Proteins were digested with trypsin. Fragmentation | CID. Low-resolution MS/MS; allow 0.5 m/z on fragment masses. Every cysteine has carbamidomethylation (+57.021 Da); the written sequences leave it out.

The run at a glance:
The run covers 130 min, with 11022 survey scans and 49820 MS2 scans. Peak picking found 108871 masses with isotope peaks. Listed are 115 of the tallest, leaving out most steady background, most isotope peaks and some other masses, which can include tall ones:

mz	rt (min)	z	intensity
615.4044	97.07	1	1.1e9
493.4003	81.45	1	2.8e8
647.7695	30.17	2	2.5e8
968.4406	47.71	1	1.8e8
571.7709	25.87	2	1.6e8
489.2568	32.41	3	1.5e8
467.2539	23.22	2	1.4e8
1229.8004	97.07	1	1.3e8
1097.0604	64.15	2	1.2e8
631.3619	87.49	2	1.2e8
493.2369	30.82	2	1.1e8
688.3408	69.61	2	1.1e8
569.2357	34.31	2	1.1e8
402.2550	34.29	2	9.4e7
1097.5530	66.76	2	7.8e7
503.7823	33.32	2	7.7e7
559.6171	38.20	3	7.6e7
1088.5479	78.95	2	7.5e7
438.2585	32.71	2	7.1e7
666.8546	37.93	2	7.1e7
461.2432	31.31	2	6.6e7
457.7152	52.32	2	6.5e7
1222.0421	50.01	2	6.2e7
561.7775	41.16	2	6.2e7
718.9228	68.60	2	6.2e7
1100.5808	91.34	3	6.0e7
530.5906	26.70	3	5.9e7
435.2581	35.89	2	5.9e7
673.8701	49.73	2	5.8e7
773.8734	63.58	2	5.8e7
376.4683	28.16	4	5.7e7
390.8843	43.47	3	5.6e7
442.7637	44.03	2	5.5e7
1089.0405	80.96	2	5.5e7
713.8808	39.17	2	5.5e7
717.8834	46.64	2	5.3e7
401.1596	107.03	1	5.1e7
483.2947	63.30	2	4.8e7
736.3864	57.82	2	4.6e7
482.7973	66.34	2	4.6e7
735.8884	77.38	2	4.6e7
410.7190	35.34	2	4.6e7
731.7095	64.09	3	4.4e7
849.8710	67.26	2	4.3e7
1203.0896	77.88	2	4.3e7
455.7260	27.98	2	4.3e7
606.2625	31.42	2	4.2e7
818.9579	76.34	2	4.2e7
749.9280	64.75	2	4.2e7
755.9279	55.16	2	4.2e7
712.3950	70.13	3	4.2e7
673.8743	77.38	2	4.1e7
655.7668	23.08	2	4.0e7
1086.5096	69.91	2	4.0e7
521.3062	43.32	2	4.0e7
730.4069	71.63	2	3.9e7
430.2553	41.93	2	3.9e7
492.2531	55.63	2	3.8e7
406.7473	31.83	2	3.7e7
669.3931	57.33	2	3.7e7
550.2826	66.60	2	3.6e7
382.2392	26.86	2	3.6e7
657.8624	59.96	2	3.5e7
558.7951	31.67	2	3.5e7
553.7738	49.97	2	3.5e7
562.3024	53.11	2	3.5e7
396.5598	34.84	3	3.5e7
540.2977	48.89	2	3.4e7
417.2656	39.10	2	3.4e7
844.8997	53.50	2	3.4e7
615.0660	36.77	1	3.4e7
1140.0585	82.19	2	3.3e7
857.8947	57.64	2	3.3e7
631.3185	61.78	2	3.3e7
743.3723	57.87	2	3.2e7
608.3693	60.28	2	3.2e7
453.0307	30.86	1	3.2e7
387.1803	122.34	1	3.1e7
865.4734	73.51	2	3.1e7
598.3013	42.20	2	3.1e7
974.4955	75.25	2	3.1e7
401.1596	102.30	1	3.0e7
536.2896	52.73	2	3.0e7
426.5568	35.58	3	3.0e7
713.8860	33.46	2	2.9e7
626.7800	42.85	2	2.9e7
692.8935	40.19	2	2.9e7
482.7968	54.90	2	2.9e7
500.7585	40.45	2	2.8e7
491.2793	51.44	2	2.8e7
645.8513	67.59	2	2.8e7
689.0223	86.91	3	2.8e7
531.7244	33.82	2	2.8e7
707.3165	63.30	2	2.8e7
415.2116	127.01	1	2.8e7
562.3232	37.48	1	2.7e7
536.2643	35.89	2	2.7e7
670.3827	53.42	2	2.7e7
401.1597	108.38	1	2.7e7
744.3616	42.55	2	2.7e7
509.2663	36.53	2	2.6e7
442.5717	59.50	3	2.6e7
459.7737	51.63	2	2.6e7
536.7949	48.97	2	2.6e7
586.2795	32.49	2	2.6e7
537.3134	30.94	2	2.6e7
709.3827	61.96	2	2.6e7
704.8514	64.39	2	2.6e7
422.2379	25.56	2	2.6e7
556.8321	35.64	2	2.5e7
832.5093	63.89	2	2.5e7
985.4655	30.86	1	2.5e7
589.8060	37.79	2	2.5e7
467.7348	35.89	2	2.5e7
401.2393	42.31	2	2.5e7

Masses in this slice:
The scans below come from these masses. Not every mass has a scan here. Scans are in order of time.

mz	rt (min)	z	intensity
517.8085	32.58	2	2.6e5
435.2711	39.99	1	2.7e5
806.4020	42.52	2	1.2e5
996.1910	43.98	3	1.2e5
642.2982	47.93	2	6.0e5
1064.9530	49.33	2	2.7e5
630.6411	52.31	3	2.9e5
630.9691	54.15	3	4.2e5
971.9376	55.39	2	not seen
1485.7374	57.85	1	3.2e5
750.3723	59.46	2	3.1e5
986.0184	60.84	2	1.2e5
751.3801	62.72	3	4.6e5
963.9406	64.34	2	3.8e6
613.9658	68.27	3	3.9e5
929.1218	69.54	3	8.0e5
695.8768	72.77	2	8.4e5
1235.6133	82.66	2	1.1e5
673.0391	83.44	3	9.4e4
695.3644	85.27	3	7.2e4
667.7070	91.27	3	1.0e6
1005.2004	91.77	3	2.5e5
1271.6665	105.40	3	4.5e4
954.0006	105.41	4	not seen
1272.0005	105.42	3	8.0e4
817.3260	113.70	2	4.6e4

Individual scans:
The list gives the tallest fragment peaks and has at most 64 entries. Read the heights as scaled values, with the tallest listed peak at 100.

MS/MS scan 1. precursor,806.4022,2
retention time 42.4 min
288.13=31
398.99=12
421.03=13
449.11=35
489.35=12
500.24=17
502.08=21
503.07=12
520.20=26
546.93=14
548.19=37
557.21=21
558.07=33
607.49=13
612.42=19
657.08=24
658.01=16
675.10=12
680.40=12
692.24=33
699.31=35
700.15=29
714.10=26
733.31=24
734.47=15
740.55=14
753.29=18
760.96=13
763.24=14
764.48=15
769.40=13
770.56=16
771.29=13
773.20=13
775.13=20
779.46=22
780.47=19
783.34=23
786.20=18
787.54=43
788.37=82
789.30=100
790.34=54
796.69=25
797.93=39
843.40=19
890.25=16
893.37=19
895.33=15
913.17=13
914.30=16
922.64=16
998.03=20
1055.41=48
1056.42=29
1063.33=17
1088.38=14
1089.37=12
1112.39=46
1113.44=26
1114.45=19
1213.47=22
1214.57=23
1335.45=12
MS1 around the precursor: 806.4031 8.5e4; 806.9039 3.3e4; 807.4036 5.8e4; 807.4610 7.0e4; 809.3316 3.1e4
Peak annotations: 489.35: y4; 699.31: y6; 786.20: y7; 843.40: y8; 1055.41: y10; 1112.39: y11; 1213.47: y12; 607.49: y12^2; 398.99: b4; 500.24: b5; 557.21: b6; 913.17: b10; 895.33: b10-H2O; 1056.42: y10 13C; 1113.44: y11 13C
Leading candidate: AIDVTGPN[+0.9840]GSPIQDAR - 98%

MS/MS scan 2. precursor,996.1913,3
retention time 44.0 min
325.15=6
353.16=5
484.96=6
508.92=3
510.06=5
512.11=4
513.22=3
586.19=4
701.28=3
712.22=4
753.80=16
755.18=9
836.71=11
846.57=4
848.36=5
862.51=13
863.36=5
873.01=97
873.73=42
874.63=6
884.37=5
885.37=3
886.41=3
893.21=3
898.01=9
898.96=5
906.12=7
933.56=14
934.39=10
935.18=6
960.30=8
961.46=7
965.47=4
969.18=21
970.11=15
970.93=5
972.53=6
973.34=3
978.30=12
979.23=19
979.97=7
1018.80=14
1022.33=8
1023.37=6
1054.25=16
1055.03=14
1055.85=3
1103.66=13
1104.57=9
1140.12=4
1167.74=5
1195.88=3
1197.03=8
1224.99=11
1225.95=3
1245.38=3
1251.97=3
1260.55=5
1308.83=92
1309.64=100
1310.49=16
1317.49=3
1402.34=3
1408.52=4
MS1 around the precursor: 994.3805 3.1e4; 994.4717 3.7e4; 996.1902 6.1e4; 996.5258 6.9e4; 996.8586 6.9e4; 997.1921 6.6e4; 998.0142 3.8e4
Peak annotations: 701.28: y6; 898.01: y21^2; 969.18: y23^2; 1018.80: y24^2; 1054.25: y25^2; 1167.74: y28^2; 1224.99: y30^2; 1308.83: y32^2; 873.01: y32^3; 353.16: b4-H2O; 862.51: y20^2 or b11-H2O; 933.56: y22^2 or b12-H2O; 960.30: y23-H2O^2 or y23-NH3^2; 1103.66: y26^2 or b14-H2O
Leading candidate: LASVPAGGGAVAVAAAPAGGAAAAGGAAAEPAKEEK - 90%

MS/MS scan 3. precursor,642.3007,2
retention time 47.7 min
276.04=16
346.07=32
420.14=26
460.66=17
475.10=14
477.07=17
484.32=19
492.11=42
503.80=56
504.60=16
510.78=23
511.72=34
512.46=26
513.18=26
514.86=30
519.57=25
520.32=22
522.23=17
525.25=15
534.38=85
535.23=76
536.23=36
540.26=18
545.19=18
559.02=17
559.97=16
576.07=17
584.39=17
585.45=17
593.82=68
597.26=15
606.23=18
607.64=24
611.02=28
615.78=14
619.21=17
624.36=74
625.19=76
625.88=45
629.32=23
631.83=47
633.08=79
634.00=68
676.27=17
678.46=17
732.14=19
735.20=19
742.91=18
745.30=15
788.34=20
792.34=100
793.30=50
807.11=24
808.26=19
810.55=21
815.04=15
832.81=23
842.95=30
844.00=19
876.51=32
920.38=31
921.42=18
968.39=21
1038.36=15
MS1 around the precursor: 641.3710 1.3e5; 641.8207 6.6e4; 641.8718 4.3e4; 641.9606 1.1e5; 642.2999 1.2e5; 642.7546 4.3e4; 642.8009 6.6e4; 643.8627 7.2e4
Peak annotations: 420.14: y3; 535.23: y4; 735.20: y6; 792.34: y7; 920.38: y8; 460.66: y8^2; 534.38: y9^2; 492.11: b4; 346.07: b3-H2O; 475.10: b4-NH3; 619.21: b6-NH3; 633.08: precursor-H2O^2; 536.23: y4 13C; 793.30: y7 13C; 921.42: y8 13C
Leading candidate: DTFQGSLDCLK - 99%

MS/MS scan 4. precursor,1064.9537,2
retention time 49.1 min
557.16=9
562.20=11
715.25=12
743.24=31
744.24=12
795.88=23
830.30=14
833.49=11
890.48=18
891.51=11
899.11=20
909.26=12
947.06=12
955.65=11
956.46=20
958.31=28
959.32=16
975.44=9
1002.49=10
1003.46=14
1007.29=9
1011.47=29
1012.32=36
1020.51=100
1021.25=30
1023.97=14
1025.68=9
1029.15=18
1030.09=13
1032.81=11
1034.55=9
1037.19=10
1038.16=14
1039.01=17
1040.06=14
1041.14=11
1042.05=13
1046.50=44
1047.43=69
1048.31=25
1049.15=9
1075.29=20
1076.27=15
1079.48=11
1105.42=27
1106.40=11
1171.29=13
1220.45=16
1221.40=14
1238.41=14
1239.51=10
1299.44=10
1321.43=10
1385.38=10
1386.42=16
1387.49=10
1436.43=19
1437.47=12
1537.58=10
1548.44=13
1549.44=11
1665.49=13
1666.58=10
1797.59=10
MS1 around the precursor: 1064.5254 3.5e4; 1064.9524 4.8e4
Peak annotations: 909.26: y8; 1171.29: y10; 1299.44: y11; 1386.42: y12; 557.16: b6; 743.24: b7; 830.30: b8; 958.31: b9; 1105.42: b10; 1220.45: b11; 1321.43: b12; 1436.43: b13; 1537.58: b14; 1665.49: b15; 1020.51: b18^2; 1007.29: y9-NH3; 715.25: a7; 744.24: b7 13C; 959.32: b9 13C; 1106.40: b10 13C; 1221.40: b11 13C; 1387.49: y12 13C; 1437.47: b13 13C; 1666.58: b15 13C
Leading candidate: RGSAANWSQFDTDTQMNEA - 99%

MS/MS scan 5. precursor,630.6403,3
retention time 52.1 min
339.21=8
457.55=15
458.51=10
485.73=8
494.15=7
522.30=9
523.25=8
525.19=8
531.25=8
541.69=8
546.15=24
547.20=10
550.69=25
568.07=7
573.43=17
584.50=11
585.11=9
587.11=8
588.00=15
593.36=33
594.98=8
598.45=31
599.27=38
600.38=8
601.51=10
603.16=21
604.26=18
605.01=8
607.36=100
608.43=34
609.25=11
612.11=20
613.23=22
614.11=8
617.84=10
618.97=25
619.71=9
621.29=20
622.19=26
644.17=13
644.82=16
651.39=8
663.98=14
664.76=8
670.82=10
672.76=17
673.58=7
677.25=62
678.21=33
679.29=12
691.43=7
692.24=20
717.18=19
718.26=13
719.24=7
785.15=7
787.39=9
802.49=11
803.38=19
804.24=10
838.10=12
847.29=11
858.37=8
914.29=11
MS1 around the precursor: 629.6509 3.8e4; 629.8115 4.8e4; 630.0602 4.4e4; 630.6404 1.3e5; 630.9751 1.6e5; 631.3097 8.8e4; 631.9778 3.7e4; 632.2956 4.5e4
Peak annotations: 546.15: y4; 677.25: y5; 847.29: y7; 587.11: y10^2; 644.17: y11^2; 603.16: b5; 717.18: b6; 522.30: b9^2; 550.69: b10^2; 607.36: b11^2; 672.76: b12^2; 858.37: b15^2; 598.45: b11-H2O^2; 547.20: y4 13C; 678.21: y5 13C
Leading candidate: KTMEINPDNGIMEELR - 90%

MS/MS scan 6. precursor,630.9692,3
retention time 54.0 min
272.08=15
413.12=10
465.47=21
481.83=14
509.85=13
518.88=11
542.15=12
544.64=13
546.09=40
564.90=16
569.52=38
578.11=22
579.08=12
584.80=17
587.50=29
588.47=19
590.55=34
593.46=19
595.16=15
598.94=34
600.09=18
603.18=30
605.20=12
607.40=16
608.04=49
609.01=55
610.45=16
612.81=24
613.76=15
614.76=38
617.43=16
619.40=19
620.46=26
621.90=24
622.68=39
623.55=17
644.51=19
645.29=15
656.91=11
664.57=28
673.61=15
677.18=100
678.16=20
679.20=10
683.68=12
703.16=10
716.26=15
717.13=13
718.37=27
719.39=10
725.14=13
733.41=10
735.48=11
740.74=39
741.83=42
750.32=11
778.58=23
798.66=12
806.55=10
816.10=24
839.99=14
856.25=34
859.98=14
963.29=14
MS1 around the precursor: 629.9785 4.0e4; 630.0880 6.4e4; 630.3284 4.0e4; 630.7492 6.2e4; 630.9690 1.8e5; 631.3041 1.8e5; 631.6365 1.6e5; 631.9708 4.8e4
Peak annotations: none
Leading candidate: not identified

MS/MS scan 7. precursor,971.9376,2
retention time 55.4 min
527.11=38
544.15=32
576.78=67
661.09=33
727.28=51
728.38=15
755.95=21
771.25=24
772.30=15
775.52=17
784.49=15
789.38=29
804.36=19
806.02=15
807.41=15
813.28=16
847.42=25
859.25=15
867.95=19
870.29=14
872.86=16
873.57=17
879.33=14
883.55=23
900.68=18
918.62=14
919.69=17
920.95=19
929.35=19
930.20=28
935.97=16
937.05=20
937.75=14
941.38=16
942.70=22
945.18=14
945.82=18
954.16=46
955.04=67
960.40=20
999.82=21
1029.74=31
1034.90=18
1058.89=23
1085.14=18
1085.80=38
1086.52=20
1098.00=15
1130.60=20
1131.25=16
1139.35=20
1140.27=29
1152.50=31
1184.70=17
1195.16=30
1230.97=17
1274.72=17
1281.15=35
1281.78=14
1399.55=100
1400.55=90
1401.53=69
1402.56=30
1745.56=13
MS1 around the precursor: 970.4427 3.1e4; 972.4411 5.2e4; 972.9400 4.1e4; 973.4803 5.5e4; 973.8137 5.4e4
Peak annotations: 929.35: y8; 1139.35: y10; 1399.55: y12; 544.15: b5; 804.36: b7; 527.11: b5-NH3; 1400.55: y12 13C
Leading candidate: CGVNIPYPISM[+15.9949]SVDCSK - 60%

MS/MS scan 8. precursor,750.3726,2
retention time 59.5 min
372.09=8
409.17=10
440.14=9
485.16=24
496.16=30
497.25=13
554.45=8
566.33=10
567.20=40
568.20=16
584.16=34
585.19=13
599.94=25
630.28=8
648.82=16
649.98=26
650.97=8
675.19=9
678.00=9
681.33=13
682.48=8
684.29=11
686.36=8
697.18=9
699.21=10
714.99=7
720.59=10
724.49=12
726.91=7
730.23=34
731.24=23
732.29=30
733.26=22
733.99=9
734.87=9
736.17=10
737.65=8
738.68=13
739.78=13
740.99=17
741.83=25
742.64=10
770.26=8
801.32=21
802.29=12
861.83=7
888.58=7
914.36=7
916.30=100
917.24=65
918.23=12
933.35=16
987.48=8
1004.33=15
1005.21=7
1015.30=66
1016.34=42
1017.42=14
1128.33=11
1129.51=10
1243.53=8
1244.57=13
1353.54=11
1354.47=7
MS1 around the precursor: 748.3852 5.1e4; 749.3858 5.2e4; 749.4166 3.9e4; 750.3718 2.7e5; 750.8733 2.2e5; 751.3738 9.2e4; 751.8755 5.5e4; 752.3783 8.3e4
Peak annotations: 409.17: y3; 496.16: y4; 567.20: y5; 730.23: y6; 801.32: y7; 916.30: y8; 1015.30: y9; 1128.33: y10; 1243.53: y11; 686.36: y12^2; 714.99: y13^2; 372.09: b4; 485.16: b5; 584.16: b6; 699.21: b7; 770.26: b8; 933.35: b9; 1004.33: b10; 1353.54: b13; 497.25: y4 13C; 568.20: y5 13C; 585.19: b6 13C; 802.29: y7 13C; 917.24: y8 13C; 1005.21: b10 13C; 1016.34: y9 13C
Leading candidate: AGQDLVDAYASYVK - 99%

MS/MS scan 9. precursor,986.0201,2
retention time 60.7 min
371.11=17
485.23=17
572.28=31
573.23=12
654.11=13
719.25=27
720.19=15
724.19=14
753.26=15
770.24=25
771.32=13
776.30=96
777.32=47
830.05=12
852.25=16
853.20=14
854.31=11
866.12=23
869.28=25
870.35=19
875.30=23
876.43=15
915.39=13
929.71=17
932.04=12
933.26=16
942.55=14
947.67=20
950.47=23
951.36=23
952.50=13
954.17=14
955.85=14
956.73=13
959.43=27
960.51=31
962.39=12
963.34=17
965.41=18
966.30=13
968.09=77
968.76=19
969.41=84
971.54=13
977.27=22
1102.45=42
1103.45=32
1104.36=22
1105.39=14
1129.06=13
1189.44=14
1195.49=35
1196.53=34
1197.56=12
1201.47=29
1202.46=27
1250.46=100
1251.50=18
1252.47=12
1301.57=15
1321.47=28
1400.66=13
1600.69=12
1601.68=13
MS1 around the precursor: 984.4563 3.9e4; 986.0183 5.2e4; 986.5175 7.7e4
Peak annotations: 485.23: y4; 572.28: y5; 719.25: y6; 776.30: y7; 875.30: y8; 1102.45: y10; 1201.47: y11; 950.47: y18^2; 770.24: b8; 869.28: b9; 1195.49: b12; 654.11: b7-NH3; 753.26: b8-NH3; 852.25: b9-NH3; 965.41: b10-NH3; 371.11: b4 or y3; 1600.69: y15 or b16; 573.23: y5 13C; 720.19: y6 13C; 771.32: b8 13C; 777.32: y7 13C; 876.43: y8 13C; 966.30: b10-NH3 13C; 1103.45: y10 13C; 1202.46: y11 13C
Leading candidate: AAVEGNEVVLNVGFSNPVR - 99%

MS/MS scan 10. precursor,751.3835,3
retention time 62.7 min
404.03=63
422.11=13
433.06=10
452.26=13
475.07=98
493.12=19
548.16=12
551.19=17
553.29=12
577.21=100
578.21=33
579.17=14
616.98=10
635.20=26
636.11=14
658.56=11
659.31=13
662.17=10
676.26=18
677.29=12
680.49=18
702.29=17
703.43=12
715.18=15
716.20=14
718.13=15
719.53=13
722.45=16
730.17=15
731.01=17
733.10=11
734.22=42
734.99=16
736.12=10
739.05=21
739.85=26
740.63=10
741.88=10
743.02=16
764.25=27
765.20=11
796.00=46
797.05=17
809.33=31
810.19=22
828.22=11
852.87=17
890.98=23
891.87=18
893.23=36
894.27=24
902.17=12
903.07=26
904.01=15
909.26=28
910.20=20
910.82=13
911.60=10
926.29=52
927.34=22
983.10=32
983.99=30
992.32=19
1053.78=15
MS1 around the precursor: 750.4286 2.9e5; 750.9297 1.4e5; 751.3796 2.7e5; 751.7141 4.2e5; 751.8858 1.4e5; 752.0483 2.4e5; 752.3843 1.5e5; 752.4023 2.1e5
Peak annotations: 433.06: y4; 548.16: y5; 635.20: y6; 764.25: y7; 893.23: y8; 992.32: y9; 553.29: y10^2; 722.45: y13^2; 796.00: y14^2; 903.07: y16^2; 983.10: y17^2; 662.17: b5; 680.49: b11^2; 809.33: b6 or b13^2; 852.87: b14^2 or y15^2; 636.11: y6 13C; 765.20: y7 13C; 894.27: y8 13C
Leading candidate: WTCTLFKPILVEESDGTQK - 99%

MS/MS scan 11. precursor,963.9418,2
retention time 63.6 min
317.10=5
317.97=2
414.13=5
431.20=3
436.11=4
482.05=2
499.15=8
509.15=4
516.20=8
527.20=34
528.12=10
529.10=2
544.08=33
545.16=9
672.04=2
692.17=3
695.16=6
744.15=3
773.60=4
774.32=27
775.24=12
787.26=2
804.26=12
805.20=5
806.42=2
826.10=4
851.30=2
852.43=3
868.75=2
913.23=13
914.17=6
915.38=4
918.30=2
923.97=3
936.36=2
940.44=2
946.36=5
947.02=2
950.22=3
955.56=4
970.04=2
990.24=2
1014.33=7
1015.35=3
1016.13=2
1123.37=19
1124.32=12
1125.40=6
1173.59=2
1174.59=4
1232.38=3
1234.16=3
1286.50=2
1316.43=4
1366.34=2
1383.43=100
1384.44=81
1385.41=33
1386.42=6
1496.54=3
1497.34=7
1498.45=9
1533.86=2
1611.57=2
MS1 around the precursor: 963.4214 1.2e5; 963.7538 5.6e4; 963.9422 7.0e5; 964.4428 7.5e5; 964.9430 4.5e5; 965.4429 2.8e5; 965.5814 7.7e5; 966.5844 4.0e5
Peak annotations: 509.15: y4; 695.16: y6; 826.10: y7; 913.23: y8; 1123.37: y10; 1286.50: y11; 1383.43: y12; 692.17: y12^2; 1496.54: y13; 317.10: b3; 544.08: b5; 804.26: b7; 1014.33: b9; 1232.38: b11; 414.13: b4-NH3; 527.20: b5-NH3; 787.26: b7-NH3; 516.20: a5; 528.12: b5-NH3 13C; 545.16: b5 13C; 805.20: b7 13C; 914.17: y8 13C; 1015.35: b9 13C; 1124.32: y10 13C; 1384.44: y12 13C
Leading candidate: CGVNIPYPISMSVDCSK - 99%

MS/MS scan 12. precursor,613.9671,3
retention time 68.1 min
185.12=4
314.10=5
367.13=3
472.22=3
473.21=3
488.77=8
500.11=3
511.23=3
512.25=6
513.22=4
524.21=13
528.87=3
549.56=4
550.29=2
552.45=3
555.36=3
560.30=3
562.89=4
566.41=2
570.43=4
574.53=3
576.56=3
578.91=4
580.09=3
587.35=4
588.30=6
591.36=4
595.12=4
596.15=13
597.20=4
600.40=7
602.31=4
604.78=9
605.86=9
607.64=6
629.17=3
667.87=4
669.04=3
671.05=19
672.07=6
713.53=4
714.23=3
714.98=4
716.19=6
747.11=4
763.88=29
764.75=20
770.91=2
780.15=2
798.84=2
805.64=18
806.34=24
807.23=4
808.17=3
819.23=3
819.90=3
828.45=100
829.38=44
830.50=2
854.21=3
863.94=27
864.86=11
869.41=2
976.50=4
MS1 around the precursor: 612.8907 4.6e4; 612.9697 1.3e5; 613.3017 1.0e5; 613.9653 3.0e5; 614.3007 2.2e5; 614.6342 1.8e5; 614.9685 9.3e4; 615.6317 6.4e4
Peak annotations: 763.88: y12^2; 828.45: y13^2; 863.94: y14^2; 185.12: b2; 314.10: b3; 500.11: b4; 671.05: y11^2 or b11-H2O^2
Leading candidate: LAEWIEEMDKIDGYK - 85%

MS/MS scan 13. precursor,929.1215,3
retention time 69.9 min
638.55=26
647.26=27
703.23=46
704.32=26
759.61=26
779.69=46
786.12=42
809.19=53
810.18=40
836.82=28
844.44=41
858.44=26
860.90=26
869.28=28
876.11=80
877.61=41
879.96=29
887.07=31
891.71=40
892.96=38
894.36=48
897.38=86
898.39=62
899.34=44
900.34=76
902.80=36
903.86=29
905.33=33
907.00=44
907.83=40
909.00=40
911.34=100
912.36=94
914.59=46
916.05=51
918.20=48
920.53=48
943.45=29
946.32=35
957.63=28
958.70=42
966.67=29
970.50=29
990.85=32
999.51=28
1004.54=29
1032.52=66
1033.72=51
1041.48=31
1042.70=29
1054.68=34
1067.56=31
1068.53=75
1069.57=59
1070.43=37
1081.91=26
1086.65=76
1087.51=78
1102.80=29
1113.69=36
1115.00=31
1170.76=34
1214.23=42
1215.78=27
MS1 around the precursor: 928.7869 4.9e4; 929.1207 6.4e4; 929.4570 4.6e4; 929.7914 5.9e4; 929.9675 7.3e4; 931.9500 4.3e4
Peak annotations: none
Leading candidate: unassigned

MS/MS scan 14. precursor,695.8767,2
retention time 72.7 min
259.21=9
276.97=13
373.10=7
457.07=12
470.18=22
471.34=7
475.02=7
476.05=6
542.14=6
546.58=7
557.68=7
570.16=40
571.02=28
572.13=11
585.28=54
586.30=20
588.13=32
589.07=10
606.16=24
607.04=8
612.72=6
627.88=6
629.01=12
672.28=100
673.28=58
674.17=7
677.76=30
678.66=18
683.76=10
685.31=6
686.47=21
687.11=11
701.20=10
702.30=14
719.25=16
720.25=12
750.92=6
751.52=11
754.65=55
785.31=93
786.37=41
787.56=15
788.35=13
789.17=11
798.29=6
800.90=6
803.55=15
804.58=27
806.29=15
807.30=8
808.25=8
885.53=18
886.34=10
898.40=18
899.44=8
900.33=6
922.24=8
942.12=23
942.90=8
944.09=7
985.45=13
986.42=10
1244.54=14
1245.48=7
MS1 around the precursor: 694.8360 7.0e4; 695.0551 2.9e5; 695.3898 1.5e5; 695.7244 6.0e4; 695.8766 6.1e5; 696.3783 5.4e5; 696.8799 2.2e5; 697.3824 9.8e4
Peak annotations: 373.10: y3; 470.18: y4; 585.28: y5; 672.28: y6; 785.31: y7; 898.40: y8; 985.45: y9; 557.68: y10^2; 276.97: b2; 606.16: b5; 719.25: b6; 806.29: b7; 1244.54: b11; 475.02: b4-H2O; 588.13: b5-H2O; 701.20: b6-H2O; 687.11: precursor-H2O^2; 471.34: y4 13C; 586.30: y5 13C; 589.07: b5-H2O 13C; 607.04: b5 13C; 786.37: y7 13C; 807.30: b7 13C; 899.44: y8 13C; 986.42: y9 13C; 1245.48: b11 13C
Leading candidate: EFESLLSDPLLK - 99%

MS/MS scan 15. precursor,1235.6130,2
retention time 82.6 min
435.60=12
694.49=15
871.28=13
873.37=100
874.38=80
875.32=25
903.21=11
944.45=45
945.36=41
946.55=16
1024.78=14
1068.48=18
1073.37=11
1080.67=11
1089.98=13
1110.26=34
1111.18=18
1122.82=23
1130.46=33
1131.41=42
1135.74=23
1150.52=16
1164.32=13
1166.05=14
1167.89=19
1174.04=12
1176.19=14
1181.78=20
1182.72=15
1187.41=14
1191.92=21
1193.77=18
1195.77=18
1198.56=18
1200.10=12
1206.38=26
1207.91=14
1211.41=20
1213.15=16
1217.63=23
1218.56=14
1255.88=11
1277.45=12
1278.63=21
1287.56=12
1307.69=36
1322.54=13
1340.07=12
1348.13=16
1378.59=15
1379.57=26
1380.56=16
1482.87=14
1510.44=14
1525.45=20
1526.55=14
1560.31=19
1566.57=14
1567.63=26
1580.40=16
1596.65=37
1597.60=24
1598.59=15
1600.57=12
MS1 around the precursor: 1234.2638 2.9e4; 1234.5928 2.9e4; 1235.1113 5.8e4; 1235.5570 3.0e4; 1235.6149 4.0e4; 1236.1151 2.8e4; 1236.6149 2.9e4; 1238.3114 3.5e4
Peak annotations: 873.37: y7; 944.45: y8; 1130.46: y9; 1277.45: y10; 1378.59: y11; 1566.57: y13; 1068.48: y19^2; 903.21: b9; 1525.45: b14; 1596.65: b15; 1073.37: b11-H2O; 1322.54: b13-NH3; 1526.55: b14 13C; 1597.60: b15 13C
Leading candidate: AVYNAGQAQGMTFWAPNINIFR isolated at M+1 - 45%; AVYNAGQAQGMTFWAPNIN[+0.9840]IFR - 25%; AVYNAGQAQGMTFWAPN[+0.9840]INIFR - 20%

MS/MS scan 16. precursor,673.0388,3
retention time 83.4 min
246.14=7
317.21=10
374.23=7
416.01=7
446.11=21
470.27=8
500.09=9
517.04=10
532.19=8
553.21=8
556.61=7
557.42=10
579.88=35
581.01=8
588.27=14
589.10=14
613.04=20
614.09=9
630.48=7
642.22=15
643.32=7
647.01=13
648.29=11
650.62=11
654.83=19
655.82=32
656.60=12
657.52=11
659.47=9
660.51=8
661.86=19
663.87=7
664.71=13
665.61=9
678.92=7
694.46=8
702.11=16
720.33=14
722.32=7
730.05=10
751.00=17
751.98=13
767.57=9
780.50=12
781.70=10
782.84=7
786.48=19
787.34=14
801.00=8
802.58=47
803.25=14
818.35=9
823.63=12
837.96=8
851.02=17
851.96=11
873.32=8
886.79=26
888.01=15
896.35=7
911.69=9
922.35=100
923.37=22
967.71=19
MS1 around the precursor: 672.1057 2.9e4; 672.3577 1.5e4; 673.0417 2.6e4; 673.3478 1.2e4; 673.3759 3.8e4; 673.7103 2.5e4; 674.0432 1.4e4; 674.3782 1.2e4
Peak annotations: 246.14: y2; 317.21: y3; 446.11: y4; 630.48: y6; 767.57: y14^2; 751.00: b13^2; 786.48: b14^2; 851.02: b15^2; 886.79: b16^2; 922.35: b17^2
Leading candidate: RQAQFLLAAIQM[+15.9949]IAEAAR - 99%

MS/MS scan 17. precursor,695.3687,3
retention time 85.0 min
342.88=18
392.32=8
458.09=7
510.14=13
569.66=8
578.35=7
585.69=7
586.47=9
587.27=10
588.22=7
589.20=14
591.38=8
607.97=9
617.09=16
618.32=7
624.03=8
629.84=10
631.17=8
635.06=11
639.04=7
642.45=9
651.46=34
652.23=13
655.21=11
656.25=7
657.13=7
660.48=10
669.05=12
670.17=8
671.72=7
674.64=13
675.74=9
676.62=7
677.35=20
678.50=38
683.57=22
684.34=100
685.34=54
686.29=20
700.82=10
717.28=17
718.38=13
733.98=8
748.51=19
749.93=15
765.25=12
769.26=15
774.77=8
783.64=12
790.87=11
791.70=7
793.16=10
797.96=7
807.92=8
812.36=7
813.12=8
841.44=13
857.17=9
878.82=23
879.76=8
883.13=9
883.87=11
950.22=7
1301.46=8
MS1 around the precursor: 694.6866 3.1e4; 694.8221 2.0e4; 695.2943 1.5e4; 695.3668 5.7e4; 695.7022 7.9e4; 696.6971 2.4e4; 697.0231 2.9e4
Peak annotations: 587.27: y5; 684.34: y6; 342.88: y6^2; 783.64: y7; 392.32: y7^2; 585.69: y11^2; 748.51: y14^2; 589.20: b6; 717.28: b7; 1301.46: b13; 651.46: b13^2; 700.82: b14^2; 841.44: b17^2; 642.45: b13-H2O^2; 685.34: y6 13C
Leading candidate: GDATMLQPTLMAAVPAILDR - 90%

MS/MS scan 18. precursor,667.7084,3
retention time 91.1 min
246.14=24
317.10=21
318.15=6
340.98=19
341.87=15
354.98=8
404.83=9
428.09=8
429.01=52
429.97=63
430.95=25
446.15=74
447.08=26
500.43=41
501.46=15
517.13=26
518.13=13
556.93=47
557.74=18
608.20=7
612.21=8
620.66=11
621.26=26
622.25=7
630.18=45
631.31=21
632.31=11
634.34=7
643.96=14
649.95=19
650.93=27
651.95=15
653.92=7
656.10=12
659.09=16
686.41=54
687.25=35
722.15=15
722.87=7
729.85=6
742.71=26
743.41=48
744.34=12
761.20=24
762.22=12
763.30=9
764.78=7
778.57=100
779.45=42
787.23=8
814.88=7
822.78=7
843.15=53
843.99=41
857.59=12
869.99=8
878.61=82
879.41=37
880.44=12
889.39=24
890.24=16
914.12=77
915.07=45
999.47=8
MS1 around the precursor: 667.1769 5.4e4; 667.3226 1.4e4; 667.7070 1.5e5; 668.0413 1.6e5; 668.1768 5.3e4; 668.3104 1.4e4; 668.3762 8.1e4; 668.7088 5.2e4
Relative to scan 16, this peptide measures about 15.99 Da lighter. The peaks in common include that scan's y2, y3, y4 and y6. Shifted by that mass, divided by the ion's charge: scan 16's b13^2 to 742.71, b14^2 to 778.57, b15^2 to 843.15, b16^2 to 878.61, b17^2 to 914.12.
Peak annotations: 246.14: y2; 317.10: y3; 446.15: y4; 517.13: y5; 630.18: y6; 761.20: y7; 889.39: y8; 857.59: b7; 999.47: b9; 500.43: b9^2; 556.93: b10^2; 742.71: b13^2; 778.57: b14^2; 843.15: b15^2; 878.61: b16^2; 914.12: b17^2; 428.09: y4-H2O; 447.08: y4 13C; 762.22: y7 13C; 890.24: y8 13C
Leading candidate: RQAQFLLAAIQMIAEAAR - 99%

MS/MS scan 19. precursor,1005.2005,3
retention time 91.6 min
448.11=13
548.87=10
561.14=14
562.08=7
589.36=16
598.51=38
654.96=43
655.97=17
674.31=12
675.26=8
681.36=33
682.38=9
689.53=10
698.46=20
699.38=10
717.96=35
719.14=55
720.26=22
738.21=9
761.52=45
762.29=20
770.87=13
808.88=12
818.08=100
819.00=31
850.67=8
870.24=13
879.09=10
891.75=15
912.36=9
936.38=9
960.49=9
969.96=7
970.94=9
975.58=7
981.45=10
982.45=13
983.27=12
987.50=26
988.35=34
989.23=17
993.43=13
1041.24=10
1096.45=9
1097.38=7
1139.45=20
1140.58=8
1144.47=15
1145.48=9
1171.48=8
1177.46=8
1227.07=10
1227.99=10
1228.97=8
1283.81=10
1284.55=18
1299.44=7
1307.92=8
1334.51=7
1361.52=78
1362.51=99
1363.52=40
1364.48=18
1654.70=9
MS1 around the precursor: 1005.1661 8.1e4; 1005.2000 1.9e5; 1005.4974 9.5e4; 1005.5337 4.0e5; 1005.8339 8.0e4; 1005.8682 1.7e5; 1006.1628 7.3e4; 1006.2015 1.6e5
Peak annotations: 719.14: y6; 1177.46: y10; 1361.52: y12; 681.36: y12^2; 738.21: y13^2; 912.36: b10; 1096.45: b12; 598.51: b13^2; 654.96: b14^2; 698.46: b15^2; 770.87: b17^2; 1041.24: b22^2; 689.53: b15-H2O^2; 717.96: b16-H2O^2; 761.52: b17-H2O^2; 818.08: b18-H2O^2; 720.26: y6 13C; 1097.38: b12 13C
Leading candidate: EPSAGTQAAVALVLSGSLPSPFTISQTDLR - 60%

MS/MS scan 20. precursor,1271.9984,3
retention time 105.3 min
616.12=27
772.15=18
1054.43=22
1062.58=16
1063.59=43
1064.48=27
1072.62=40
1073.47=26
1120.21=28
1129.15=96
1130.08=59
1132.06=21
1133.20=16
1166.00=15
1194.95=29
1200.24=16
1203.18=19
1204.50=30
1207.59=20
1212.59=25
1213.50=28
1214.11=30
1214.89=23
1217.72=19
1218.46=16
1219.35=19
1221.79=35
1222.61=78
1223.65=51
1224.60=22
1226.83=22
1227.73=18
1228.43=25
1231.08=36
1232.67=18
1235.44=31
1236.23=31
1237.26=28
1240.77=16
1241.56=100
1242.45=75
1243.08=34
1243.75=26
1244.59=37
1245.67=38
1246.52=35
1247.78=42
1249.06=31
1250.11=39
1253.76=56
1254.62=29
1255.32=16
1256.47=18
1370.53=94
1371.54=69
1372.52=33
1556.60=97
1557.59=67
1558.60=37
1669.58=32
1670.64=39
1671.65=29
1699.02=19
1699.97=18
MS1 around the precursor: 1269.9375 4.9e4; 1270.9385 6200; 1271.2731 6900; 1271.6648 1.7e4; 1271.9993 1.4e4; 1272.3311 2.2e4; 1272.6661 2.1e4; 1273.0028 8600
Peak annotations: 1241.56: y12; 1370.53: y13; 1556.60: y14; 1669.58: y15; 772.15: b7; 616.12: b11^2; 1072.62: b20^2; 1129.15: b21^2; 1222.61: b22^2; 1699.02: b31^2; 1232.67: y23-H2O^2; 1063.59: b20-H2O^2; 1242.45: y12 13C; 1371.54: y13 13C; 1557.59: y14 13C; 1670.64: y15 13C
Leading candidate: RPASNMDPYVVTALLAETTILWEPTLEAEALAAQK isolated at M+1 - 60%

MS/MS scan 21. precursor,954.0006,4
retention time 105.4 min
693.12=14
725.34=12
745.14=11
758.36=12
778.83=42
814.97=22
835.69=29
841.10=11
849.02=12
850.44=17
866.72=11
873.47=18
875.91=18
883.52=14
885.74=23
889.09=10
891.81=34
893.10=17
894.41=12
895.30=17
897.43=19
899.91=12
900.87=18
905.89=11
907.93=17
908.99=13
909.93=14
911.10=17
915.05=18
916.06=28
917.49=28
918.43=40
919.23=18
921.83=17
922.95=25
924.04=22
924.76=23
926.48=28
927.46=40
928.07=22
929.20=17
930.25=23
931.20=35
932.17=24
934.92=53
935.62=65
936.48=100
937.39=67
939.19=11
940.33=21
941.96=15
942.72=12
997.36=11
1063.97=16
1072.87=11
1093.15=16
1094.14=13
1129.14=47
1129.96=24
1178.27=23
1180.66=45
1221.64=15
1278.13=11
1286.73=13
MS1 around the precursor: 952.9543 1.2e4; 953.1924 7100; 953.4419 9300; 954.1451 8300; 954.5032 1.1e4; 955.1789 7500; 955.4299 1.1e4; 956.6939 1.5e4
Peak annotations: 778.83: y14^2; 1093.15: y20^2; 814.97: b15^2; 915.05: b17^2; 1072.87: b20^2; 1129.14: b21^2; 1286.73: b23^2
Leading candidate: RPASNMDPYVVTALLAETTILWEPTLEAEALAAQK - 90%

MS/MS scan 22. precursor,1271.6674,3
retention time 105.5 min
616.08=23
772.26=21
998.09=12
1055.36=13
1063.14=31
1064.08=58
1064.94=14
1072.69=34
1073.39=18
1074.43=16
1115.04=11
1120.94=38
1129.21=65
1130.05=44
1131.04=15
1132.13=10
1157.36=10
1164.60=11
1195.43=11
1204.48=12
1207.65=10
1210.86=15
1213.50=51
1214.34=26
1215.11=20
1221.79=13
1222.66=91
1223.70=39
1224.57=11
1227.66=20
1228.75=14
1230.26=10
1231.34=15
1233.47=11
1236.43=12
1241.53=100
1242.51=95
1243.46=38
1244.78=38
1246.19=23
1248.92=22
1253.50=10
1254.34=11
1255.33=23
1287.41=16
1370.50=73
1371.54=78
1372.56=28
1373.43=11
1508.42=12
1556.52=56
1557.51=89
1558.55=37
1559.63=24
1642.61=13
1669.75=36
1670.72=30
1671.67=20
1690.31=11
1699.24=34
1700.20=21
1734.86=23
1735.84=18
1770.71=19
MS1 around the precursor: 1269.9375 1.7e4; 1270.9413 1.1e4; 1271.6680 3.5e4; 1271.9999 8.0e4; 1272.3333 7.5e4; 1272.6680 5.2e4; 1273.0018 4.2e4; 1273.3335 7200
Peak annotations: 1241.53: y12; 1370.50: y13; 1556.52: y14; 1669.75: y15; 772.26: b7; 1230.26: b11; 1072.69: b20^2; 1129.21: b21^2; 1642.61: b30^2; 1699.24: b31^2; 1734.86: b32^2; 1242.51: y12 13C; 1371.54: y13 13C; 1670.72: y15 13C
Leading candidate: RPASNMDPYVVTALLAETTILWEPTLEAEALAAQK - 90%

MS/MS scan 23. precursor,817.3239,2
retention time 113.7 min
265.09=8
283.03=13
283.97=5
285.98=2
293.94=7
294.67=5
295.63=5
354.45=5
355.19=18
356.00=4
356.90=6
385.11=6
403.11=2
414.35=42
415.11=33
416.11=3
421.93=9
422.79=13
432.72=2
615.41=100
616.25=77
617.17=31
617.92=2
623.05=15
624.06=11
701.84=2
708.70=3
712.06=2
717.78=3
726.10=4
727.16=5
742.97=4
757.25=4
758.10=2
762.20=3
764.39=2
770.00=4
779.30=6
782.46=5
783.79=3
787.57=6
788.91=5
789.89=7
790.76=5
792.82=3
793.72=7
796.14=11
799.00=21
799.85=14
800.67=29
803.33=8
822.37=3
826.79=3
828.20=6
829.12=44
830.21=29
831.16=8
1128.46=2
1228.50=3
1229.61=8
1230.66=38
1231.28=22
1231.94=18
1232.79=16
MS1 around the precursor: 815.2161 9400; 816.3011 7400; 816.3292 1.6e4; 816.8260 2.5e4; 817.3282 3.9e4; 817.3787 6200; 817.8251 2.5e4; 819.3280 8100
Peak annotations: none
Leading candidate: unidentified

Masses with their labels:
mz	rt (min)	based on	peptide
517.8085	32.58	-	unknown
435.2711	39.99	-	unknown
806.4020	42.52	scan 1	AIDVTGPN[+0.9840]GSPIQDAR
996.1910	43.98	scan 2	LASVPAGGGAVAVAAAPAGGAAAAGGAAAEPAKEEK
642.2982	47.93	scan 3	DTFQGSLDCLK
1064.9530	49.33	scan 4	RGSAANWSQFDTDTQMNEA
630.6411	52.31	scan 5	KTMEINPDNGIMEELR
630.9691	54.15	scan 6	unknown
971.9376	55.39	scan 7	CGVNIPYPISM[+15.9949]SVDCSK (uncertain)
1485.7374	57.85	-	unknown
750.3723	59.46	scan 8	AGQDLVDAYASYVK
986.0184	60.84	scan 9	AAVEGNEVVLNVGFSNPVR
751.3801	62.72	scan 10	WTCTLFKPILVEESDGTQK
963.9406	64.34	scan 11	CGVNIPYPISMSVDCSK
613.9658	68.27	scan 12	LAEWIEEMDKIDGYK
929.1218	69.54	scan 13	unknown
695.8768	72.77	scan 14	EFESLLSDPLLK
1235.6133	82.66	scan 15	AVYNAGQAQGMTFWAPNINIFR isolated at M+1 (uncertain)
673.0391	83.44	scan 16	RQAQFLLAAIQM[+15.9949]IAEAAR
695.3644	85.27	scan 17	GDATMLQPTLMAAVPAILDR
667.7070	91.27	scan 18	RQAQFLLAAIQMIAEAAR
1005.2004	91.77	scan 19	EPSAGTQAAVALVLSGSLPSPFTISQTDLR (uncertain)
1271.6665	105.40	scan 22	RPASNMDPYVVTALLAETTILWEPTLEAEALAAQK
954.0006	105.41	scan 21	RPASNMDPYVVTALLAETTILWEPTLEAEALAAQK
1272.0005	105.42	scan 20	RPASNMDPYVVTALLAETTILWEPTLEAEALAAQK isolated at M+1 (uncertain)
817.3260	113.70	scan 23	unknown